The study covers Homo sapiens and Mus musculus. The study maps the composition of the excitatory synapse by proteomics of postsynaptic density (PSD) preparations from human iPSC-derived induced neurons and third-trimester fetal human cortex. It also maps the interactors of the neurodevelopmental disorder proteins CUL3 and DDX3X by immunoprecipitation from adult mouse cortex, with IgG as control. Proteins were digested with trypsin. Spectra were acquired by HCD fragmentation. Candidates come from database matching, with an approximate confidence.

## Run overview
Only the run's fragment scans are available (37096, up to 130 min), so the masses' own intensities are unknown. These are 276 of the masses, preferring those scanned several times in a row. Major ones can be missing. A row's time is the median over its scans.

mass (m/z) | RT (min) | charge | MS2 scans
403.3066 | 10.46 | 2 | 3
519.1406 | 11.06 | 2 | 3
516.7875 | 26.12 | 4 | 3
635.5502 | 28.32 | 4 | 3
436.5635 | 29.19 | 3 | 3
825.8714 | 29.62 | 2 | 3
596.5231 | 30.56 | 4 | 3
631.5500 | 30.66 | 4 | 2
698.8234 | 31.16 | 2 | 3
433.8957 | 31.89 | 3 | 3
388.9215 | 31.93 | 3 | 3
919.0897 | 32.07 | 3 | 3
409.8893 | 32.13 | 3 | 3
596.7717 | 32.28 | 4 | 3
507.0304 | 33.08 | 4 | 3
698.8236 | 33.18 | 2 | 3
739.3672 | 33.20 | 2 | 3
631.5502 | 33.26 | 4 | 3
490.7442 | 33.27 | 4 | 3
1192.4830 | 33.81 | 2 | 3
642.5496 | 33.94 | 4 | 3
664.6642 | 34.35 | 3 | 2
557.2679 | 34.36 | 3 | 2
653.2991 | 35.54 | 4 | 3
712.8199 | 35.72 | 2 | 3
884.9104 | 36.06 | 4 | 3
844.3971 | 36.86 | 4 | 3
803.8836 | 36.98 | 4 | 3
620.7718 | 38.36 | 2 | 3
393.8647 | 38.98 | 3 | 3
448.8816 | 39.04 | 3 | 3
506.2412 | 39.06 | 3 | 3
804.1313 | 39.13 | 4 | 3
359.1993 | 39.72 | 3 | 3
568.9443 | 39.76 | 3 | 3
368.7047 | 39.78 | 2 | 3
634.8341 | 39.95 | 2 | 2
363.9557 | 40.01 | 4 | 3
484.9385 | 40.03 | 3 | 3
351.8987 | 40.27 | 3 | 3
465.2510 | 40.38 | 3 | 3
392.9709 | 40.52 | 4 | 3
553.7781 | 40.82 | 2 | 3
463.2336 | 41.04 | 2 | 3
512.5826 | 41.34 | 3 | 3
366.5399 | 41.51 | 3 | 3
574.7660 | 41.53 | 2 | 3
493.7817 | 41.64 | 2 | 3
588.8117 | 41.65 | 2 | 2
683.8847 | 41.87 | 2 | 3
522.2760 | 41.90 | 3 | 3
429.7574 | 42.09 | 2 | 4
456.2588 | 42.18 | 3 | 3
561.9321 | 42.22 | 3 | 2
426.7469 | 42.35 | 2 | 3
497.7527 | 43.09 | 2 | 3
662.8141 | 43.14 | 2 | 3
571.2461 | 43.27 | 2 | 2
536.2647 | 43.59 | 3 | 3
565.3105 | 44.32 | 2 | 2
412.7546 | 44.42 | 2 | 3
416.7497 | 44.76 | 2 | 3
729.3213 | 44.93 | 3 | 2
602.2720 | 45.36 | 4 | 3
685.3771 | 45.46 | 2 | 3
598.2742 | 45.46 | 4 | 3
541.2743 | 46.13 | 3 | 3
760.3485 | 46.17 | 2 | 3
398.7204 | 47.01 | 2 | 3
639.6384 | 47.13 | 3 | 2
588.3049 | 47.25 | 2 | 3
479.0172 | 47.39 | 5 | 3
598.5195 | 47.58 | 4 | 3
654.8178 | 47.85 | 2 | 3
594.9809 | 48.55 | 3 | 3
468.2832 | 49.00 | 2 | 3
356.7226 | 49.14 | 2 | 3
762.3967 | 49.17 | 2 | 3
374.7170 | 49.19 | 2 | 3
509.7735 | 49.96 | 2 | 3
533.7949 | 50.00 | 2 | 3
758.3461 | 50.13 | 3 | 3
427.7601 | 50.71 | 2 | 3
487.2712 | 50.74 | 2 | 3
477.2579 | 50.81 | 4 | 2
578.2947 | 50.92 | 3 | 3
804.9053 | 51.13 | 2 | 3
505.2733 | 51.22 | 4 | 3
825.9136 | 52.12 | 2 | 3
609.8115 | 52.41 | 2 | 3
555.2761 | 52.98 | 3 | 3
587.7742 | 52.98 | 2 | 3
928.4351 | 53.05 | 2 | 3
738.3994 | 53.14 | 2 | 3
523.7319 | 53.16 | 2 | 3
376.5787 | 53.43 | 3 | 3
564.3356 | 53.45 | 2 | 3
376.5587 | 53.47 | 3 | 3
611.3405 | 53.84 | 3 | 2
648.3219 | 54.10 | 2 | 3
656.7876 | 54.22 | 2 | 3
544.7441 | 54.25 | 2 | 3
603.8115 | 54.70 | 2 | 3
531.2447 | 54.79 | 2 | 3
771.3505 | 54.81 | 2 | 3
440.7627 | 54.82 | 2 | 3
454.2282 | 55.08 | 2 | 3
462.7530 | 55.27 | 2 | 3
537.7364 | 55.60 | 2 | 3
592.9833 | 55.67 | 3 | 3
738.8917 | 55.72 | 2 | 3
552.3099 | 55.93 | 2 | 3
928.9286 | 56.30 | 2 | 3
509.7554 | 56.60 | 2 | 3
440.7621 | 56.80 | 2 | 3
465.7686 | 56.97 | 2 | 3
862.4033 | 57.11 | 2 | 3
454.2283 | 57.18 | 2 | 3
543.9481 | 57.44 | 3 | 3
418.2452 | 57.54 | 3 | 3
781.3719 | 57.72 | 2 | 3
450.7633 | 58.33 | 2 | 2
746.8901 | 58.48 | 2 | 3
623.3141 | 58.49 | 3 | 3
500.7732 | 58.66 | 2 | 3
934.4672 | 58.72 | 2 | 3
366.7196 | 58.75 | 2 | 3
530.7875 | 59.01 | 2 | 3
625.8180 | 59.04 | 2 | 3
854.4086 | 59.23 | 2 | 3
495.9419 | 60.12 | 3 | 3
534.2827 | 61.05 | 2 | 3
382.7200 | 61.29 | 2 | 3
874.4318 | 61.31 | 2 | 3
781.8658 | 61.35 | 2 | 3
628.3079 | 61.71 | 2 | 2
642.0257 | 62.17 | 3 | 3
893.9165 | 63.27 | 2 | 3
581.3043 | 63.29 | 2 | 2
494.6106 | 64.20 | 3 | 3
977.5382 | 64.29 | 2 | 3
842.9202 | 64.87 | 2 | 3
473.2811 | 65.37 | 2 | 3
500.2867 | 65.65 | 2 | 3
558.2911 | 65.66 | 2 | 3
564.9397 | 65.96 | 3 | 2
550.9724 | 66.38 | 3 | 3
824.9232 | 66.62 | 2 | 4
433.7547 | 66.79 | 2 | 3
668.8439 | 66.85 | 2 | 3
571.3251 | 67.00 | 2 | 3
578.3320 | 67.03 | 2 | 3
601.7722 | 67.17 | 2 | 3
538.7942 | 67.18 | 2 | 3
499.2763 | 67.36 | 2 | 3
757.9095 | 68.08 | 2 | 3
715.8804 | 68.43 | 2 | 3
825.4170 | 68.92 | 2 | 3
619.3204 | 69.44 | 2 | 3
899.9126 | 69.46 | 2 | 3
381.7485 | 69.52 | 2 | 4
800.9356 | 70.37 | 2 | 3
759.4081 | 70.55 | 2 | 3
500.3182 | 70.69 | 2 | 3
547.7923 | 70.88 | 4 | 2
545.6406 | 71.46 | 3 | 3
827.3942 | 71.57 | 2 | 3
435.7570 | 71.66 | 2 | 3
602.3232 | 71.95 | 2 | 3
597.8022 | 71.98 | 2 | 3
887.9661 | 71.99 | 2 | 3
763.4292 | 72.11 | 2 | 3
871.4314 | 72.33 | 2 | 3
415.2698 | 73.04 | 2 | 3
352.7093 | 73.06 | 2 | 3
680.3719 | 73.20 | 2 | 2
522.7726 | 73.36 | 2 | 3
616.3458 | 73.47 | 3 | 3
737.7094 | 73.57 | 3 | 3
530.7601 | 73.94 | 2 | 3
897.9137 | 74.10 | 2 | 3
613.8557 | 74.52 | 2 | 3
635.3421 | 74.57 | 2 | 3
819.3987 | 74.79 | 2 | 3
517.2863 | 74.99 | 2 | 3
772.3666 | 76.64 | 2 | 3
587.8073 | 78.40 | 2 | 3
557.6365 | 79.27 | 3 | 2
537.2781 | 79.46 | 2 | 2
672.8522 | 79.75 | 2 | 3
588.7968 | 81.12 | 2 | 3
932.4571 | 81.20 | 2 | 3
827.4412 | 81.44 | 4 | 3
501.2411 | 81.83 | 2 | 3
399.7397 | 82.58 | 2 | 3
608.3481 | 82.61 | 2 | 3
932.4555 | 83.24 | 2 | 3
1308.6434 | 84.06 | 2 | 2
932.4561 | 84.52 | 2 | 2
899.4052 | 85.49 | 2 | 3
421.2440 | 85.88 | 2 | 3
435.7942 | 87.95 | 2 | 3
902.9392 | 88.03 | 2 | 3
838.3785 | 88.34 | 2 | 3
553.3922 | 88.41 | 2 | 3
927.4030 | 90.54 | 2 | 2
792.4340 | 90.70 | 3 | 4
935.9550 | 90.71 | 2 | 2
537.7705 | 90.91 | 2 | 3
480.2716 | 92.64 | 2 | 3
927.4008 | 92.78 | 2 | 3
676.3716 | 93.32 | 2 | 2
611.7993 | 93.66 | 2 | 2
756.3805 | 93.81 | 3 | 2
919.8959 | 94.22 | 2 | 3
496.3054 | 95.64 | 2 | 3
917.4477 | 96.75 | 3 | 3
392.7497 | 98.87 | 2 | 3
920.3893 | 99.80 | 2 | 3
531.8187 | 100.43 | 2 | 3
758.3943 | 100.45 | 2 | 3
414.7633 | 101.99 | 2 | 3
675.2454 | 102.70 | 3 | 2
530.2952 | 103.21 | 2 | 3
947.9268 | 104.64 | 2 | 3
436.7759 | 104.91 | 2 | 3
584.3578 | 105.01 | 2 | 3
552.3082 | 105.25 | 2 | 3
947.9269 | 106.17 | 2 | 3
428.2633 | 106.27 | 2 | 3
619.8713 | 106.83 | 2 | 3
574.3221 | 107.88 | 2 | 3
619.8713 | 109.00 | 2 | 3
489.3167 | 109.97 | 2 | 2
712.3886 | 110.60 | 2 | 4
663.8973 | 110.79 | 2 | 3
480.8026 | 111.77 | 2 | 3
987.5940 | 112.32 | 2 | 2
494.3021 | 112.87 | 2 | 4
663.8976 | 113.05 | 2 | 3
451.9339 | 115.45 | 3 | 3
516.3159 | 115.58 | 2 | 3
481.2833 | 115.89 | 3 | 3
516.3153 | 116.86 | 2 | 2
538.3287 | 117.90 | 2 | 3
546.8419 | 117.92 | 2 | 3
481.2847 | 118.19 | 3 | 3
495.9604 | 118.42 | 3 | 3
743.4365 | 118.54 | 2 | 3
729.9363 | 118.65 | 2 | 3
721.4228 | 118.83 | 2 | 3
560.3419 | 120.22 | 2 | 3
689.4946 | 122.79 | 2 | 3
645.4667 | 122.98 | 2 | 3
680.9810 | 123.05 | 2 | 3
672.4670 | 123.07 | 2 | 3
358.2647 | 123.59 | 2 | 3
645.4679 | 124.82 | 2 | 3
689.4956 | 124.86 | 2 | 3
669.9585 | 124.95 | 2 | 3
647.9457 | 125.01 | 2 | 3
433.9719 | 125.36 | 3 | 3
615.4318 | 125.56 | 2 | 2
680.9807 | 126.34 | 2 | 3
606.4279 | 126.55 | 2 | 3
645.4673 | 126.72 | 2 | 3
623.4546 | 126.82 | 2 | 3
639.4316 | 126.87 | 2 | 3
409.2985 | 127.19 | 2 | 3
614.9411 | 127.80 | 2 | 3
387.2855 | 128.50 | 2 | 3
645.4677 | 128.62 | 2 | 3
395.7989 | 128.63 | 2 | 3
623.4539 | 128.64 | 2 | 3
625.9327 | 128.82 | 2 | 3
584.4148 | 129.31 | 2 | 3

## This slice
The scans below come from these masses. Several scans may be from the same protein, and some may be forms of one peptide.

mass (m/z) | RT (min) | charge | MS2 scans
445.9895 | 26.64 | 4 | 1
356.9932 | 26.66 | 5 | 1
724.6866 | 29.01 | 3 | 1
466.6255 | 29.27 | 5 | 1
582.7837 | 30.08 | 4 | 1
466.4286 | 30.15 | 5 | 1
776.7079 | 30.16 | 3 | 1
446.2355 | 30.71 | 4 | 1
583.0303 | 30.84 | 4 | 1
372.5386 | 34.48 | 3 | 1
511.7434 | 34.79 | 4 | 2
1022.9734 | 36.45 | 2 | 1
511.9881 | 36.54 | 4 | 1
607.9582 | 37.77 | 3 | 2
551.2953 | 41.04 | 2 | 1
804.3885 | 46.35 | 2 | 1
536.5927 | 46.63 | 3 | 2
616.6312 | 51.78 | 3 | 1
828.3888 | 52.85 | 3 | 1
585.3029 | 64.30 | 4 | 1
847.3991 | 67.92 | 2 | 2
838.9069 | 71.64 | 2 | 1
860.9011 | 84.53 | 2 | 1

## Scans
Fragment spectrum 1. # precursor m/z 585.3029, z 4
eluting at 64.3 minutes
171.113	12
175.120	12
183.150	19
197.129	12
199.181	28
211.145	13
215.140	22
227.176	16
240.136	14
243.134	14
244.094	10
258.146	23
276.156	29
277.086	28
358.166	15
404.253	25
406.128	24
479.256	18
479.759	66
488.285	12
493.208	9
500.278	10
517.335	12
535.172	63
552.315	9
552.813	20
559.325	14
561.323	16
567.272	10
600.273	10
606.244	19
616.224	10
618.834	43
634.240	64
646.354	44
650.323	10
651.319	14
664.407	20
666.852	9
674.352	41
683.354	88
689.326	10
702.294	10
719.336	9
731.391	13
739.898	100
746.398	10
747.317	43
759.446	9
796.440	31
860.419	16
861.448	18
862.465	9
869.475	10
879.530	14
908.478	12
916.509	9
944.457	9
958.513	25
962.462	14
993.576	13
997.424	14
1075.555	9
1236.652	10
Match: M(ox)EEEVLLLEDQNSKFIKEK
ID confidence: 99%
Peak identities:
y12++ 739.898
y11++ 683.354
b5 634.240
b4 535.172
b6 747.317
y10++ 618.834
y11-H2O++ 674.352
y13++ 796.440
y2 276.156
b2 277.086
internal-LL-CO 199.181
y3 404.253
b3 406.128
y2-H2O 258.146
internal-LE-CO 215.140
y5 664.407
y9-NH3++ 552.813
a5 606.244
y9++ 561.323
internal-LL 227.176
b7 860.419
y7 879.530
internal-LE 243.134
y12-NH3++ 731.391
y8 993.576
y8-H2O++ 488.285
y4 517.335
y10 1236.652
b5-H2O 616.224
internal-DQ 244.094
y9-H2O++ 552.315

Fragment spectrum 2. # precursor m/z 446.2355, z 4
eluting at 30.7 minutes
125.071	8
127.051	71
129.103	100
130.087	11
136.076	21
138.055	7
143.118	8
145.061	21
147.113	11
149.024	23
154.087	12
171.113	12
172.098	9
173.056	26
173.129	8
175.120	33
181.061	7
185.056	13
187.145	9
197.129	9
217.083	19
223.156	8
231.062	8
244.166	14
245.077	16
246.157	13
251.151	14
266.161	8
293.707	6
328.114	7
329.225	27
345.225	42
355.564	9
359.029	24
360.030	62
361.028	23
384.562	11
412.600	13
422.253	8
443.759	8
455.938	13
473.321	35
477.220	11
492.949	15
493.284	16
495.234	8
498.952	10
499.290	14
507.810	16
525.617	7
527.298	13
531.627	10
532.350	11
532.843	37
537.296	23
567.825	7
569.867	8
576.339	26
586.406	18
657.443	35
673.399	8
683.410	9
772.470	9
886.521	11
Match: GDDETLHKNN(deam)ALKVAR
ID confidence: 95%
Could also be: GDDETLHKN(deam)NALKVAR (prob. 5%)
The doubt is over which residue is modified.
Peak identities (first sequence):
y3 345.225
y4 473.321
y6 657.443
y1 175.120
y6++ 329.225
y10++ 576.339
b2 173.056
y14+++ 537.296
a2 145.061
y5 586.406
y9++ 507.810
y9-NH3++ 499.290
y12+++ 455.938
y2 246.157
y8 886.521
y10+++ 384.562
y13+++ 498.952
y12++ 683.410
y7 772.470
y8++ 443.759
internal-HKNN(deam) 495.234
y11+++ 422.253
y10-NH3++ 567.825
y5++ 293.707

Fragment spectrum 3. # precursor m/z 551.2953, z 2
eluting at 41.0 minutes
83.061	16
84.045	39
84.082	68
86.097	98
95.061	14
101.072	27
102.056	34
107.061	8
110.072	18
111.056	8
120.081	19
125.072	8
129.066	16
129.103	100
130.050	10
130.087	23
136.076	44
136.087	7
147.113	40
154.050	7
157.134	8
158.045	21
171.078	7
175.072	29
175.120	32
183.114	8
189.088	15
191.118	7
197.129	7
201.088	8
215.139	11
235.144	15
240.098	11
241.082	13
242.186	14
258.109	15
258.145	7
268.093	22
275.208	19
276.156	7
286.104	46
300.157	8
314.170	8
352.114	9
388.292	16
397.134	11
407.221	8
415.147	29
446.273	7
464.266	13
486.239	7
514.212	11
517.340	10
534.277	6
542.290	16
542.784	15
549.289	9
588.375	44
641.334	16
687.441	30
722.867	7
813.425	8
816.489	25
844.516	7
Match: (fo)-EQEVAELKK
ID confidence: 85%
Peak identities:
y1-H2O 129.103
immonium L/I 86.097
immonium K-NH3 84.082
b2 286.104
y5 588.375
y1 147.113
immonium E-H2O 84.045
immonium E 102.056
y6 687.441
b3 415.147
immonium Q 101.072
y7 816.489
y1-NH3 130.087
b2-H2O 268.093
b1 158.045
y2 275.208
p-H2O++ 542.290
y3 388.292
p-NH3++ 542.784
a2 258.109
internal-LK 242.186
y8-NH3++ 464.266
b4 514.212
b3-H2O 397.134
y4 517.340
a1 130.050
internal-EVA 300.157
internal-AE 201.088
internal-AEL 314.170

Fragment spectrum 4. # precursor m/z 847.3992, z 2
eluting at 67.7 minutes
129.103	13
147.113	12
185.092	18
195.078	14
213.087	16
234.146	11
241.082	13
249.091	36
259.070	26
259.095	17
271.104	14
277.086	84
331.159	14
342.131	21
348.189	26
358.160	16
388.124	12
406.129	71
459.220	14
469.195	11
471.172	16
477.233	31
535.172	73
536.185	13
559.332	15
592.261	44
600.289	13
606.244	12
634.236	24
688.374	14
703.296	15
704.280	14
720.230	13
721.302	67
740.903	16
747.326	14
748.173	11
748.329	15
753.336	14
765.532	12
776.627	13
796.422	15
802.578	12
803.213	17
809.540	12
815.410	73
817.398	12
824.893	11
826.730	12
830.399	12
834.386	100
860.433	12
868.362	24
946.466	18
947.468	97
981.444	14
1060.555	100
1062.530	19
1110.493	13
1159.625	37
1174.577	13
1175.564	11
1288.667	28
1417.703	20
Relative to scan 1, this peptide measures about 644.40 Da lighter. Shared peaks include scan 1's b2, b3, b4, b5 and b6. Moved by the same mass: scan 1's y10 to 592.261 (y5 here).
Match: M(ox)EEEVLLLEDQ(deam)NSK
ID confidence: 98%
Peak identities:
y7 834.386
y9 1060.555
y8 947.468
b2 277.086
b4 535.172
b3 406.129
y6 721.302
y5 592.261
y10 1159.625
a2 249.091
y4 477.233
y11 1288.667
y3 348.189
b5 634.236
b3-CH4SO 342.131
y12 1417.703
internal-EE 259.095
b2-CH4SO 213.087
internal-EEV 358.160
b4-CH4SO 471.172
y6-H2O 703.296
y6-NH3 704.280
y4-H2O 459.220
y3-NH3 331.159
b6 747.326
y1-H2O 129.103
internal-EE-H2O 241.082
a5 606.244
y1 147.113
y2 234.146

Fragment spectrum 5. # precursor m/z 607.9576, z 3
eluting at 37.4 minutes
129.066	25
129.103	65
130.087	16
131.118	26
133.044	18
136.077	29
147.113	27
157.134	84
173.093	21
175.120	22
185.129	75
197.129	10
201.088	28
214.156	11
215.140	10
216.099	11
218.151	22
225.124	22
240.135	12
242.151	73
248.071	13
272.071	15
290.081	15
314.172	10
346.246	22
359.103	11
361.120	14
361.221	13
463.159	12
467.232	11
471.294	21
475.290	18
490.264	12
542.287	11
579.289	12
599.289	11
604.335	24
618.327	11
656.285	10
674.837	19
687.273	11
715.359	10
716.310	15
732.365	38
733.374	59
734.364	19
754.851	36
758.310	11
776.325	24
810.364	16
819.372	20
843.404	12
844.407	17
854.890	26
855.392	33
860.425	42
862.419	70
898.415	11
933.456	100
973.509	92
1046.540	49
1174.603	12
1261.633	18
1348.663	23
Match: IAEC(cam)SSQLAEEEEKAK
ID confidence: 99%
Peak identities:
y8 933.456
a2 157.134
b2 185.129
internal-QL 242.151
y7 862.419
y1-H2O 129.103
y6 733.374
y9 1046.540
y13++ 754.851
y15++ isotope 855.392
internal-AE 201.088
y1 147.113
y15++ 854.890
b7 776.325
y5 604.335
y12 1348.663
y2 218.151
y3 346.246
internal-AE-CO 173.093
y14++ 819.372
y12++ 674.837
y11 1261.633
y4 475.290
immonium C(cam) 133.044
y7-H2O 844.407
y14-H2O++ 810.364
y1-NH3 130.087
internal-EC(cam)-H2O 272.071
internal-EC(cam) 290.081
internal-AEC(cam) 361.120
internal-C(cam)S 248.071
y10 1174.603
y10-NH3++ 579.289
internal-C(cam)SSQ 463.159
internal-QL-CO 214.156
internal-SQ 216.099
b7-H2O 758.310
y8++ 467.232
y6-H2O 715.359
b3 314.172

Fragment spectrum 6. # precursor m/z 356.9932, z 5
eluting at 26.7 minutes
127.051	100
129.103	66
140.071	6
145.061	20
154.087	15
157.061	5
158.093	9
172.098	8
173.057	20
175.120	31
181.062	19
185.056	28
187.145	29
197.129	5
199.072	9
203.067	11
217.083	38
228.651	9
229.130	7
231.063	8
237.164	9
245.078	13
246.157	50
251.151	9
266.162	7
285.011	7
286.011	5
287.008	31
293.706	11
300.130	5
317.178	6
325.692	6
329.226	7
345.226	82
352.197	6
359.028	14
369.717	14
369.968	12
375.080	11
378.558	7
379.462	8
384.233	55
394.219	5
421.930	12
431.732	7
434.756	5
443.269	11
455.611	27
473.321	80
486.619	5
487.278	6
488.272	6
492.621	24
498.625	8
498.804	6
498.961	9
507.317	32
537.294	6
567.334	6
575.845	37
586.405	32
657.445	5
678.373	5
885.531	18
Compared with scan 2, the neutral mass is about 0.98 Da lighter. The peaks in common include scan 2's y1, y2, y3, y4, y5, y5++, y6 and y6++. Shifted by that mass, divided by the ion's charge: that scan's y8 to 885.531, y8++ to 443.269, y9++ to 507.317, y10++ to 575.845, y10+++ to 384.233.
Match: GDDETLHKNNALKVAR
ID confidence: 99%
Peak identities:
y3 345.226
y4 473.321
y10+++ 384.233
y2 246.157
internal-DE-CO 217.083
y10++ 575.845
y9++ 507.317
y5 586.405
y1 175.120
y12+++ 455.611
b2 173.057
a2 145.061
y8 885.531
internal-DE 245.078
y11+++ 421.930
y8++ 443.269
internal-DD-CO 203.067
y5++ 293.706
y4-NH3++ 228.651
y1-NH3 158.093
internal-LH 251.151
y4++ 237.164
y13+++ isotope 498.961
y13+++ 498.625
internal-DD 231.063
internal-HK 266.162
y6++ 329.226
y2-NH3 229.130
y10-NH3++ 567.334
internal-TLH 352.197
y9-NH3++ 498.804
internal-NNA 300.130
y8-NH3++ 434.756
y6 657.445

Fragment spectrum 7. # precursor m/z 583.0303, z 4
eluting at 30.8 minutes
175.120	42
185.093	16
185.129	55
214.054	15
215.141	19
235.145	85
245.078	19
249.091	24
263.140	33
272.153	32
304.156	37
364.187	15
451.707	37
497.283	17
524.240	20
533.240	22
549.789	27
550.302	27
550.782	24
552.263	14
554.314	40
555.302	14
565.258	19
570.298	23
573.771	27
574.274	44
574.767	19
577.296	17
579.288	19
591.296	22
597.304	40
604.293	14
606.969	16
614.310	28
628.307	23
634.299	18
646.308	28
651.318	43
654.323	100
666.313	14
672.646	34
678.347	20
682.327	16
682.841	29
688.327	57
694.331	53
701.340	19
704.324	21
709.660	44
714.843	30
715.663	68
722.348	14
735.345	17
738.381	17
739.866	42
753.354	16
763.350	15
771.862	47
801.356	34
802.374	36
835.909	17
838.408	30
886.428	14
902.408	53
Match: ALEDETKNHEAQIQDM(ox)RQ(deam)R
ID confidence: 50%
Could also be: ALEDETKNHEAQIQ(deam)DM(ox)RQR (prob. 30%); ALEDETKNHEAQ(deam)IQDM(ox)RQR (prob. 20%)
The doubt is over which residue is modified.
Peak identities (first sequence):
y17+++ 715.663
b2 185.129
y12++ 771.862
y1 175.120
y12-CH4SO++ 739.866
y16+++ 672.646
y11++ 714.843
y11-CH4SO++ 682.841
y10-CH4SO++ 614.310
y10++ 646.308
y14+++ 591.296
y5-H2O 704.324
y15+++ 634.299
y13++ 835.909
y18+++ 753.354
y12-NH3++ 763.350
y14++ 886.428

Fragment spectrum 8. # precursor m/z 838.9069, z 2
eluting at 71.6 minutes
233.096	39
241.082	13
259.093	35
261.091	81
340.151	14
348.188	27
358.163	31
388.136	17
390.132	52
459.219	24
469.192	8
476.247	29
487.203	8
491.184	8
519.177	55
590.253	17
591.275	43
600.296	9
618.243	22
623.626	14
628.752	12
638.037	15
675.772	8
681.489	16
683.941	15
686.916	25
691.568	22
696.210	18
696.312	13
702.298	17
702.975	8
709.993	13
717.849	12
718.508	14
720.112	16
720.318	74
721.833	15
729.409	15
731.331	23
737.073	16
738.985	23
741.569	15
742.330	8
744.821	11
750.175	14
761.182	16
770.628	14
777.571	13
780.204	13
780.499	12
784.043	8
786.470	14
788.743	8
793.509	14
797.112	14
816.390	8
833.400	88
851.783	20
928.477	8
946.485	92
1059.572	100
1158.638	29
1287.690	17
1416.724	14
Match: MEEEVLLLEDQNSK
ID confidence: 99%
Peak identities:
y9 1059.572
y8 946.485
y7 833.400
b2 261.091
y6 720.318
b4 519.177
b3 390.132
y5 591.275
a2 233.096
internal-EE 259.093
internal-EEV 358.163
y10 1158.638
y4 476.247
y3 348.188
y4-NH3 459.219
b6 731.331
b5 618.243
a5 590.253
y11 1287.690
internal-EEE 388.136
y12 1416.724
internal-EEV-H2O 340.151
internal-EE-H2O 241.082
y8-H2O 928.477
a4 491.184
internal-EEEV 487.203

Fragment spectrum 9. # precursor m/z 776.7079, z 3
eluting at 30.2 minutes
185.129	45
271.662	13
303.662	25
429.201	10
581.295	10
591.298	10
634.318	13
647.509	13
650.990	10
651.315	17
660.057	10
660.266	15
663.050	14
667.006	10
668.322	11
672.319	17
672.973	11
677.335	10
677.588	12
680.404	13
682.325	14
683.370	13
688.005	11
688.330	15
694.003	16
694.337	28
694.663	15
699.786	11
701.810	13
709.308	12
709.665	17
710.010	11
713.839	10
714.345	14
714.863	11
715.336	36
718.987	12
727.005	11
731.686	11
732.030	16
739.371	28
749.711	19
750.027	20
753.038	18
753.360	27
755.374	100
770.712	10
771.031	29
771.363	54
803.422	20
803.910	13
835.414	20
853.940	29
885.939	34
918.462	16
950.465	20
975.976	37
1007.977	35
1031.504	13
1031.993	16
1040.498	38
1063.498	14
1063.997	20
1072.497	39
Match: ALEDETKNHEAQIQDM(ox)RQR
ID confidence: 99%
Peak identities:
p-CH4SO+++ 755.374
y12++ 771.363
b2 185.129
y17++ 1072.497
y17-CH4SO++ 1040.498
y16-CH4SO++ 975.976
y17+++ 715.336
y16++ 1007.977
y14++ 885.939
p-NH3+++ 771.031
y14-CH4SO++ 853.940
y12-CH4SO++ 739.371
y4++ 303.662
y15++ 950.465
y13++ 835.414
y17-H2O++ isotope 1063.997
y16+++ 672.319
y15-CH4SO++ 918.462
y11++ 714.345
y17-H2O++ 1063.498
y4-CH4SO++ 271.662
y9++ 581.295
b4 429.201
p-H2O+++ 770.712

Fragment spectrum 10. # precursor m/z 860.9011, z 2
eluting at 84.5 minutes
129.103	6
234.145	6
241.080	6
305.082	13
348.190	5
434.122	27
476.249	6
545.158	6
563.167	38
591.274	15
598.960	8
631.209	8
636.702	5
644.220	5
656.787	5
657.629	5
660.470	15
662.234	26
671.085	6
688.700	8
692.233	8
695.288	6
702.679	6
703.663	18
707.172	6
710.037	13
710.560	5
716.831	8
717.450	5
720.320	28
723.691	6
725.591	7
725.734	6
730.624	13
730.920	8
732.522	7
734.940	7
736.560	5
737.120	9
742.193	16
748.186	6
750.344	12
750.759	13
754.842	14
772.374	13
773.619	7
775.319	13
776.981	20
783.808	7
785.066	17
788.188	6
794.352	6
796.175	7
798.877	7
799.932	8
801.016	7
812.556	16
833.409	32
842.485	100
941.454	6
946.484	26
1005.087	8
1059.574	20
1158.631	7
Against scan 8, the neutral mass is about 43.99 Da heavier. The peaks in common include that scan's y3, y4, y5, y6, y7, y8, y9 and y10. Shifted by that mass: that scan's b2 to 305.082, b3 to 434.122, b4 to 563.167, b5 to 662.234, b6 to 775.319.
Match: (fo)-M(ox)EEEVLLLEDQNSK
ID confidence: 85%
Peak identities:
b4 563.167
y7 833.409
y6 720.320
b3 434.122
b5 662.234
y8 946.484
y9 1059.574
y5 591.274
b2 305.082
b6 775.319
y10 1158.631
b4-H2O 545.158
y2 234.145
b2-CH4SO 241.080
y1-H2O 129.103
y4 476.249
b5-H2O 644.220
y3 348.190

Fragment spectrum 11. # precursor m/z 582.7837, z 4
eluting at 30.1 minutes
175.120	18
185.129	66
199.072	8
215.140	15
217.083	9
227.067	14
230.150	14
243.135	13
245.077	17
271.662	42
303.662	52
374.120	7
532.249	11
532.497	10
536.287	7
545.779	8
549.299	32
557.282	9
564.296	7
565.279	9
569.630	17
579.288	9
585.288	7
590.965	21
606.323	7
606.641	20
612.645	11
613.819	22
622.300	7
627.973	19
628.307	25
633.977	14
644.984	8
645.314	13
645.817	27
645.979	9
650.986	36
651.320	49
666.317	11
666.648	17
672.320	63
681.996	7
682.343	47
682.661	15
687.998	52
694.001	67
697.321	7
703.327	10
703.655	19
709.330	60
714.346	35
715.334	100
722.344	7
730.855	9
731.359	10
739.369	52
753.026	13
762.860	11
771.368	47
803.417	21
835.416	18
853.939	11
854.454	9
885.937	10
The same neutral mass as scan 9, at another charge and at about the same time. Recurring here: that scan's b2, y4++, y11++, y12++, y13++, y14++, y16+++ and y17+++.
Match: ALEDETKNHEAQIQDM(ox)RQR
ID confidence: 99%
Peak identities:
y17+++ 715.334
b2 185.129
y16+++ 672.320
y4++ 303.662
y12-CH4SO++ 739.369
y12++ 771.368
y11-CH4SO++ 682.343
y4-CH4SO++ 271.662
y11++ 714.346
y10++ 645.817
y10-CH4SO++ 613.819
y14+++ 590.965
y13-CH4SO++ 803.417
y13++ 835.416
y1 175.120
y15+++ 633.977
y18+++ 753.026
y14-CH4SO++ 853.939
y12-NH3++ 762.860
y14++ 885.937
y5-H2O 703.327
b13-H2O++ 731.359
y13+++ 557.282
y8++ 545.779
internal-EDE 374.120

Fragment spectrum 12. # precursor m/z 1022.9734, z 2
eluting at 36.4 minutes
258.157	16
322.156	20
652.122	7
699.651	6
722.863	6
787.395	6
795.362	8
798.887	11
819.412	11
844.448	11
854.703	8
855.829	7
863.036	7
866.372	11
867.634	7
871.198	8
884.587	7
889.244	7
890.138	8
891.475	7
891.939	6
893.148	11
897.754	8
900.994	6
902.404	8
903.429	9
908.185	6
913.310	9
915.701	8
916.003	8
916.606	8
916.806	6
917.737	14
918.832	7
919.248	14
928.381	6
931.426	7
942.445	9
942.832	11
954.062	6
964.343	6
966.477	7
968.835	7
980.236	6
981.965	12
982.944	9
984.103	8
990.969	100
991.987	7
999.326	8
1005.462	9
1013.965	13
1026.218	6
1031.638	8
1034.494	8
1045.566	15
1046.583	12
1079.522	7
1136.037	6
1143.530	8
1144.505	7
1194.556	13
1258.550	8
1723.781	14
Match: none found

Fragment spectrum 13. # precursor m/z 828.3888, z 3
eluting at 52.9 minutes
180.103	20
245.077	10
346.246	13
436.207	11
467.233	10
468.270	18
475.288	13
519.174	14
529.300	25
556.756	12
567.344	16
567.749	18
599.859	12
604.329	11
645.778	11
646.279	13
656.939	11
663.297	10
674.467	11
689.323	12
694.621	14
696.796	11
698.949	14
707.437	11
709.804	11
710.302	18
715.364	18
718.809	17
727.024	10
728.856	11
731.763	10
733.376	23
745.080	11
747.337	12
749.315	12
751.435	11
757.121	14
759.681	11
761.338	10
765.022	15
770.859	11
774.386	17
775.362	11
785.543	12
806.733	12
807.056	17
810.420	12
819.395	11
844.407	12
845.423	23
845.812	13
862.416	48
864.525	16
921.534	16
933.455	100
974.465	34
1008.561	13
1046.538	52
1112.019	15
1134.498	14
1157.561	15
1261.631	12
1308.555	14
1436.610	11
Match: LM(ox)EDRIAEC(cam)SSQLAEEEEKAK selected as M+1
ID confidence: 99%
Peak identities:
y8 933.455
y9 1046.538
y7 862.416
b8 974.465
y6 733.376
b7 845.423
y6-H2O 715.364
b9++ 567.749
b12-NH3++ 710.302
b6 774.386
b12++ 718.809
y10-NH3 1157.561
b9 1134.498
b11 1308.555
b11-NH3++ 646.279
y3 346.246
y4 475.288
y11 1261.631
y7-H2O 844.407
b13++ 775.362
b12 1436.610
b12-H2O++ 709.804
b11-H2O++ 645.778
y5 604.329
y8++ 467.233
internal-ED 245.077

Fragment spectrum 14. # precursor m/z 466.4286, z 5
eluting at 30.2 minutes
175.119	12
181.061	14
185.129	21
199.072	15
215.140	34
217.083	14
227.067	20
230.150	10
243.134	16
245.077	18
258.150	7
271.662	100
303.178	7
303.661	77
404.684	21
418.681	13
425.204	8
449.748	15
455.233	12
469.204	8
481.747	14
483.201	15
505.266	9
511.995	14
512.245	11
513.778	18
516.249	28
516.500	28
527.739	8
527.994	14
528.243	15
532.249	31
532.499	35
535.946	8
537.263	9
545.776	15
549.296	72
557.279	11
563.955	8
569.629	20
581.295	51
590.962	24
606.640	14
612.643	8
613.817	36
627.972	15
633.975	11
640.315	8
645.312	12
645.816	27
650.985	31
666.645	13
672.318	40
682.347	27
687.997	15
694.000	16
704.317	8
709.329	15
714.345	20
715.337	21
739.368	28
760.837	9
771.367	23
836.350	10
Same neutral mass as scan 11, in a different charge state and at about the same time. Shared peaks include scan 11's y10++, y11++, y12++, y13+++, y14+++, y15+++, y16+++ and y17+++.
Match: ALEDETKNHEAQIQDM(ox)RQR
ID confidence: 99%
Peak identities:
y4-CH4SO++ 271.662
y4++ 303.661
y9-CH4SO++ 549.296
y9++ 581.295
y16+++ 672.318
y10-CH4SO++ 613.817
y12-CH4SO++ 739.368
y10++ 645.816
y11-CH4SO++ 682.347
y14+++ 590.962
y12++ 771.367
b2 185.129
y17+++ 715.337
y11++ 714.345
y8-CH4SO++ 513.778
y8++ 545.776
y7-CH4SO++ 449.748
y7++ 481.747
y1 175.119
y15+++ 633.975
y13+++ 557.279
y8-NH3++ 537.263
y6++ 425.204
y5-NH3 704.317
y2 303.178

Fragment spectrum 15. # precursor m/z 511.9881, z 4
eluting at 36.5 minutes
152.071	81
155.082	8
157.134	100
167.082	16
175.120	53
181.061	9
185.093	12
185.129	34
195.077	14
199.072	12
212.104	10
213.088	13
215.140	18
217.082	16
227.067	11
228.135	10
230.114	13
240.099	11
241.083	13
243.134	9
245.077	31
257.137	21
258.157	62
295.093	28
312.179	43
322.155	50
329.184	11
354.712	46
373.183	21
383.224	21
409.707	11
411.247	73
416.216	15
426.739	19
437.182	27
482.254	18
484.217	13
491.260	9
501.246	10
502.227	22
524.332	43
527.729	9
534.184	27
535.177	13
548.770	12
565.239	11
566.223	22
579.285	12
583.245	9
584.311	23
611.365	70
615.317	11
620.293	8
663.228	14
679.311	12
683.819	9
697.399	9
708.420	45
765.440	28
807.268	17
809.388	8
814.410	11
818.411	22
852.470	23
Match: ALEDETKNHEAQIQ(deam)DM(ox)R
ID confidence: 85%
Peak identities:
a2 157.134
y2-CH4SO 258.157
y1 175.120
y2 322.155
b2 185.129
y3 437.182
y4 566.223
y4-CH4SO 502.227
y3-CH4SO 373.183
y5 679.311
y7-CH4SO 814.410
b12++ 683.819

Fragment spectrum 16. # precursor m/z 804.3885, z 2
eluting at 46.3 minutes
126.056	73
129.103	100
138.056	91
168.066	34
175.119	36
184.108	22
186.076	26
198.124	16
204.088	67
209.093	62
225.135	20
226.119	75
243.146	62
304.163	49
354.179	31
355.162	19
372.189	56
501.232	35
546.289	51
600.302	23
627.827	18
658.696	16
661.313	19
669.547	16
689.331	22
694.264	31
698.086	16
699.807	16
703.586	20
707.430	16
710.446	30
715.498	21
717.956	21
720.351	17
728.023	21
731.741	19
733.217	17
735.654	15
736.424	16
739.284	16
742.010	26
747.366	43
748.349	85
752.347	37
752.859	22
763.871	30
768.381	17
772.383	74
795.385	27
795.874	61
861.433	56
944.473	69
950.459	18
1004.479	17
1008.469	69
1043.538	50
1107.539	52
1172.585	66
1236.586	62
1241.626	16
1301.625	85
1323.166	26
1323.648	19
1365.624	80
Match: NKQ(deam)EVM(ox)ISDLEER
ID confidence: 99%
Peak identities:
y6 748.349
y11-CH4SO 1301.625
y11 1365.624
b2-NH3 226.119
p-CH4SO++ 772.383
y8-CH4SO 944.473
y8 1008.469
y10-CH4SO 1172.585
b2 243.146
y10 1236.586
p-NH3++ 795.874
b3 372.189
y7 861.433
y9 1107.539
y4 546.289
y9-CH4SO 1043.538
y2 304.163
y12++ 747.366
y1 175.119
b4 501.232
b3-H2O 354.179
p-H2O++ 795.385
b5 600.302
b2-H2O 225.135
b3-NH3 355.162
y5 661.313

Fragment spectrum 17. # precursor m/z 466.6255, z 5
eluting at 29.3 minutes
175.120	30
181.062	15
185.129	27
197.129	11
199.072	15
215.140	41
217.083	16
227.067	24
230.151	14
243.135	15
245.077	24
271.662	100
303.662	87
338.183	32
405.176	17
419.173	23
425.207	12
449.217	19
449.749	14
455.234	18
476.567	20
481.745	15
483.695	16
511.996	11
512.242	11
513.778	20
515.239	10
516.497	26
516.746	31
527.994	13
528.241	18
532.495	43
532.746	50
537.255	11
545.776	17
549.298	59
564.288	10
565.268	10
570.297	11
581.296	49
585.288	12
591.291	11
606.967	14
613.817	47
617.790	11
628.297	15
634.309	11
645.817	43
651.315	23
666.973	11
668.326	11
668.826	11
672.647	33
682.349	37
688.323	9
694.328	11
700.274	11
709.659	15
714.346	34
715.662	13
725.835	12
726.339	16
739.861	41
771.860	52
Relative to scan 14, the neutral mass is about 0.98 Da heavier. The peaks in common include that scan's y1, y4++, y6++, y7++, y8++, y9++, y10++ and y11++. Moved by the same mass, divided by the ion's charge: scan 14's y12++ to 771.860, y14+++ to 591.291, y15+++ to 634.309, y16+++ to 672.647, y17+++ to 715.662.
Match: ALEDETKN(deam)HEAQIQDM(ox)RQR
ID confidence: 95%
Peak identities:
y4-CH4SO++ 271.662
y4++ 303.662
y9-CH4SO++ 549.298
y12++ 771.860
y9++ 581.296
y10-CH4SO++ 613.817
y10++ 645.817
y12-CH4SO++ 739.861
y11-CH4SO++ 682.349
y11++ 714.346
y16+++ 672.647
y1 175.120
b2 185.129
internal-DM(ox)R 419.173
y11+++ 476.567
y8-CH4SO++ 513.778
y8++ 545.776
y7++ 481.745
y7-CH4SO++ 449.749
y17+++ 715.662
y6++ 425.207
y14+++ 591.291
y15+++ 634.309

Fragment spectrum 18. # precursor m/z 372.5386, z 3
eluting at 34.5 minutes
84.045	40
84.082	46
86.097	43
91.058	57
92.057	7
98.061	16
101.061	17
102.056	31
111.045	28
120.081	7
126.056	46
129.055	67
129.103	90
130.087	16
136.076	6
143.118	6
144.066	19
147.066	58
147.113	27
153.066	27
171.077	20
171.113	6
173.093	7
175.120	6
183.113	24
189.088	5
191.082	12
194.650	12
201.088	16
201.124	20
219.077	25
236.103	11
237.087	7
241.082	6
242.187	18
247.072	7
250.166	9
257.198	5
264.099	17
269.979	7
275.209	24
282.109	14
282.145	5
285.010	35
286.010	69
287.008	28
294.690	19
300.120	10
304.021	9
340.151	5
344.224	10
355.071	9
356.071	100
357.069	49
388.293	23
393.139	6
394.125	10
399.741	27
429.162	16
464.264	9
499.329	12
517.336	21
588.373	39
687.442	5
Compared with scan 3, the neutral mass is about 14.02 Da heavier. Shared peaks include that scan's y1, y2, y3, y4, y5 and y6. Shifted by that mass: scan 3's b2 to 300.120, b3 to 429.162.
Match: (ac)-EQEVAELKK
ID confidence: 85%
Peak identities:
y1-H2O 129.103
immonium K-NH3 84.082
immonium L/I 86.097
immonium E-H2O 84.045
y5 588.373
immonium E 102.056
y7-H2O++ 399.741
y1 147.113
y2 275.209
y3 388.293
y4 517.336
a1 144.066
y5++ 294.690
b3 429.162
y1-NH3 130.087
b2-H2O 282.109
y4-H2O 499.329
y3++ 194.650
y6++ 344.224
b2 300.120
y4-H2O++ 250.166
y8-NH3++ 464.264
y2-H2O 257.198
y6 687.442

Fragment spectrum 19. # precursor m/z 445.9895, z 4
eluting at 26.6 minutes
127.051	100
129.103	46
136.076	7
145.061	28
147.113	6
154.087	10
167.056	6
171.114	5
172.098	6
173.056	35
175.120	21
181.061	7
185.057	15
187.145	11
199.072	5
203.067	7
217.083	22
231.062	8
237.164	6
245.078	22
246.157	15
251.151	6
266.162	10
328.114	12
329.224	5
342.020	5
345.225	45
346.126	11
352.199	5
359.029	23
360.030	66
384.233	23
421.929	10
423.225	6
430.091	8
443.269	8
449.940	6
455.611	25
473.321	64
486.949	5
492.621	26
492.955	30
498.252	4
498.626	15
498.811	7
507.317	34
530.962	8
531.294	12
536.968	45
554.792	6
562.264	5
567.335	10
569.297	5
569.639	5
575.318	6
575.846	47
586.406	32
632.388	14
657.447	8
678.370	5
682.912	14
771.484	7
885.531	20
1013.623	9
Same neutral mass as scan 6, in a different charge state and at about the same time. The peaks in common include that scan's y8, y8++, y9++, y10++, y10+++, y11+++, y12+++ and y13+++.
Match: GDDETLHKNNALKVAR
ID confidence: 99%
Peak identities:
y4 473.321
y10++ 575.846
y14+++ 536.968
y3 345.225
b2 173.056
y9++ 507.317
y5 586.406
a2 145.061
y12+++ 455.611
y10+++ 384.233
internal-DE-CO 217.083
internal-DE 245.078
y1 175.120
y8 885.531
y13+++ 498.626
y2 246.157
y12++ 682.912
y11++ 632.388
internal-DET-H2O 328.114
internal-DET 346.126
y10-NH3++ 567.335
internal-HK 266.162
y11+++ 421.929
y9 1013.623
y8++ 443.269
internal-DD 231.062
y6 657.447
y7 771.484
internal-DD-CO 203.067
internal-LH 251.151
y4++ 237.164
y6++ 329.224
internal-TLH 352.199
internal-VA 171.114

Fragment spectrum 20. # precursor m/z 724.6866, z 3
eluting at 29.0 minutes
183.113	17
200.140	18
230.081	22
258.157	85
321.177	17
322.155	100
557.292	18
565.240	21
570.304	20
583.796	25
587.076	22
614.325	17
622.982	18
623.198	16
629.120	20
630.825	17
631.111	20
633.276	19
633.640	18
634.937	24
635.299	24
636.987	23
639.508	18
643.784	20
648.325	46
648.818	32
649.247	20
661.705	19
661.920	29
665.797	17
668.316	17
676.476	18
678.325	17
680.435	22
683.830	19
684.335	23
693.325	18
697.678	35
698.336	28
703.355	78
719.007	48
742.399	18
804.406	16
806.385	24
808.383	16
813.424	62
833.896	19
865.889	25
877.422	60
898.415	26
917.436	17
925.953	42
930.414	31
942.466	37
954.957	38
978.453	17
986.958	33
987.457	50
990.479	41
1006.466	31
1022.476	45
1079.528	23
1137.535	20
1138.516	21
Match: KALEDETKNHEAQIQDM(ox)R
ID confidence: 99%
Peak identities:
y2 322.155
y2-CH4SO 258.157
p-CH4SO+++ 703.355
y7-CH4SO 813.424
y7 877.422
y16++ isotope 987.457
p-NH3+++ 719.007
y17++ 1022.476
b16++ 925.953
y17-CH4SO++ 990.479
y16-CH4SO++ 954.957
y8-CH4SO 942.466
y16++ 986.958
y15++ 930.414
y8 1006.466
y15-CH4SO++ 898.415
b10++ 583.796
y14++ 865.889
y6 806.385
y11-H2O++ 684.335
y9-CH4SO 1079.528
y4 565.240
y14-CH4SO++ 833.896
b12++ 683.830
b5 557.292
b2 200.140
b16-NH3++ 917.436
y16-NH3++ 978.453
b2-NH3 183.113
y5 678.325
y5-CH4SO 614.325
b14++ 804.406
y13++ 808.383

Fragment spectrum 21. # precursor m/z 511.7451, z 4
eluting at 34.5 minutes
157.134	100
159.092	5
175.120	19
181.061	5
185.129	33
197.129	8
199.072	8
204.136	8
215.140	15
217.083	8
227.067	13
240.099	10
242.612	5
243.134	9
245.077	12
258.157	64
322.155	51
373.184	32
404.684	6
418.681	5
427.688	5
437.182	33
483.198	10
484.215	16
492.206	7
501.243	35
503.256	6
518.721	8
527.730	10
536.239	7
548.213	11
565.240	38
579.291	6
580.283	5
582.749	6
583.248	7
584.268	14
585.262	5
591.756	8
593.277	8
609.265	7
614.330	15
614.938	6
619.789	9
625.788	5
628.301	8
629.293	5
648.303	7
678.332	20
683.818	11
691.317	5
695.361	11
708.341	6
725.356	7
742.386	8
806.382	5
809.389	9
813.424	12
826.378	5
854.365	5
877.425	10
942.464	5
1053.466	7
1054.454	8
Relative to scan 15, the neutral mass is about 0.97 Da lighter. Shared peaks include that scan's b2, b12++, y1, y2 and y3. Shifted by that mass: that scan's y4 to 565.240, y5 to 678.332.
Match: ALEDETKNHEAQIQDM(ox)R
ID confidence: 90%
Peak identities:
a2 157.134
y2-CH4SO 258.157
y2 322.155
y4 565.240
y4-CH4SO 501.243
b2 185.129
y3 437.182
y3-CH4SO 373.184
y5 678.332
y1 175.120
internal-LE-CO 215.140
y5-CH4SO 614.330
b10++ 584.268
internal-ED-H2O 227.067
internal-ED 245.077
y7-CH4SO 813.424
y4-NH3 548.213
b12++ 683.818
y7 877.425
b11++ 619.789
internal-LE 243.134
y6-CH4SO 742.386
internal-ED-CO 217.083
y10++ 629.293
y8-CH4SO 942.464
y6 806.382

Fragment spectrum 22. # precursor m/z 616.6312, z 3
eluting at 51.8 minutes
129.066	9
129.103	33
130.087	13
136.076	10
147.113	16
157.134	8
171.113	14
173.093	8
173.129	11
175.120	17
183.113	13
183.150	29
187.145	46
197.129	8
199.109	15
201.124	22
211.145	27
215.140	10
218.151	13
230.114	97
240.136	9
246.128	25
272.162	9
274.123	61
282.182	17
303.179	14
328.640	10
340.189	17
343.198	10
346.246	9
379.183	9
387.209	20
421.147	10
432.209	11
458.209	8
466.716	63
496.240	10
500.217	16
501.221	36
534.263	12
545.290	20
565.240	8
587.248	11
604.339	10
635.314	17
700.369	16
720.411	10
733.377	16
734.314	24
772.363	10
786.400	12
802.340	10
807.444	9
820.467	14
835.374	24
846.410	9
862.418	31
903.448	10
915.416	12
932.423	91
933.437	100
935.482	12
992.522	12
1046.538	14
Compared with scan 5, the neutral mass is about 26.02 Da heavier. Recurring here: that scan's y1, y2, y3, y5, y6, y7, y8 and y9. Shifted by that mass: that scan's b2 to 211.145, b3 to 340.189, b7 to 802.340.
Match: (+26)-IAEC(cam)SSQLAEEEEKAK
ID confidence: 90%
Peak identities:
y8 933.437
y1-H2O 129.103
y7 862.418
a2 183.150
b2 211.145
y2-NH3 201.124
b3 340.189
y6 733.377
b4 500.217
y1 147.113
y9 1046.538
y2 218.151
y1-NH3 130.087
b8 915.416
b5 587.248
y5 604.339
b7 802.340
y3 346.246

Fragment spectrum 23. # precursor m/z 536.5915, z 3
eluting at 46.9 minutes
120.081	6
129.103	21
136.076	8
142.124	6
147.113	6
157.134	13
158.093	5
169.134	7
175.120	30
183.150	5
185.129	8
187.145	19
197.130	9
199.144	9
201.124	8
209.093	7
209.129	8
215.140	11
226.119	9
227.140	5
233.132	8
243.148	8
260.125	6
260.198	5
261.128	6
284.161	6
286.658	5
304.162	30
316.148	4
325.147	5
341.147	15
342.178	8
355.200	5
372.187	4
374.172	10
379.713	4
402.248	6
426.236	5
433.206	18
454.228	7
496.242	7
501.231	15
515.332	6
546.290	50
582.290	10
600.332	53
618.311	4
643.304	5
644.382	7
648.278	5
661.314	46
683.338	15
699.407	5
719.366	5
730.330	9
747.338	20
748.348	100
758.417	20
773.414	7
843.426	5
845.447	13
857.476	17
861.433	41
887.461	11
The same neutral mass as scan 16, at another charge. Recurring here: scan 16's b3, b4, y1, y2, y4, y5, y6 and y7.
Match: NKQ(deam)EVM(ox)ISDLEER
ID confidence: 85%
Could also be: N(deam)KQEVM(ox)ISDLEER (prob. 10%)
The doubt is over which residue is modified.
Peak identities (first sequence):
y6 748.348
y4 546.290
y5 661.314
y7 861.433
y1 175.120
y2 304.162
b6 747.338
y3 433.206
b6-CH4SO 683.338
b4 501.231
b6++ 374.172
b5-H2O 582.290
b2-NH3 226.119
internal-M(ox)I-CO 233.132
b2 243.148
internal-IS 201.124
internal-M(ox)I 261.128
y1-NH3 158.093
y5-H2O 643.304
y7-H2O 843.426
b3 372.187

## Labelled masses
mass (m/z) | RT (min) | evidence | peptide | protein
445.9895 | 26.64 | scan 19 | GDDETLHKNNALKVAR | Myh10
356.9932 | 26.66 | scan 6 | GDDETLHKNNALKVAR | Myh10
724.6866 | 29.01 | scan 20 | KALEDETKNHEAQIQDM(ox)R | Myh10
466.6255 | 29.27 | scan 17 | ALEDETKN(deam)HEAQIQDM(ox)RQR | Myh10
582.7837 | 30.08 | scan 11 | ALEDETKNHEAQIQDM(ox)RQR | Myh10
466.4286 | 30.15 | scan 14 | ALEDETKNHEAQIQDM(ox)RQR | Myh10
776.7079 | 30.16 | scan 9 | ALEDETKNHEAQIQDM(ox)RQR | Myh10
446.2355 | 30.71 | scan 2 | GDDETLHKNN(deam)ALKVAR (site uncertain) | Myh10
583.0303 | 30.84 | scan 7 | ALEDETKNHEAQIQDM(ox)RQ(deam)R (site uncertain) | Myh10
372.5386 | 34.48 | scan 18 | (ac)-EQEVAELKK | Myh10
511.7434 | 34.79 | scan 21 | ALEDETKNHEAQIQDM(ox)R | Myh10
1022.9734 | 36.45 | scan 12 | no label | -
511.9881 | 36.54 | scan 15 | ALEDETKNHEAQIQ(deam)DM(ox)R | Myh10
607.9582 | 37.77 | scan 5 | IAEC(cam)SSQLAEEEEKAK | Myh10
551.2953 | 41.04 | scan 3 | (fo)-EQEVAELKK | Myh10
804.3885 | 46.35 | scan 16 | NKQ(deam)EVM(ox)ISDLEER | Myh10
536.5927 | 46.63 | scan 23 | NKQ(deam)EVM(ox)ISDLEER (site uncertain) | Myh10
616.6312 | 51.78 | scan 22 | (+26)-IAEC(cam)SSQLAEEEEKAK | Myh10
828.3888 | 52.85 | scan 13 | LM(ox)EDRIAEC(cam)SSQLAEEEEKAK selected as M+1 | Myh10
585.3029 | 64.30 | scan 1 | M(ox)EEEVLLLEDQNSKFIKEK | Myh10
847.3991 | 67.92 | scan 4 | M(ox)EEEVLLLEDQ(deam)NSK | Myh10
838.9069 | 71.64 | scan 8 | MEEEVLLLEDQNSK | Myh10
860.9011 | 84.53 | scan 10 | (fo)-M(ox)EEEVLLLEDQNSK | Myh10

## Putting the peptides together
- Scans 1, 2, 3, 4, 5, 6, 7, 8, 9, 10, 11, 13, 14, 15, 16, 17, 18, 19, 20, 21, 22 and 23: 10 peptides of Myosin-10 (Myh10, Q61879). These scans cover residues 983-1001, 1003-1023, 1030-1042, 1099-1114 and 1173-1200 of its 1976 residues.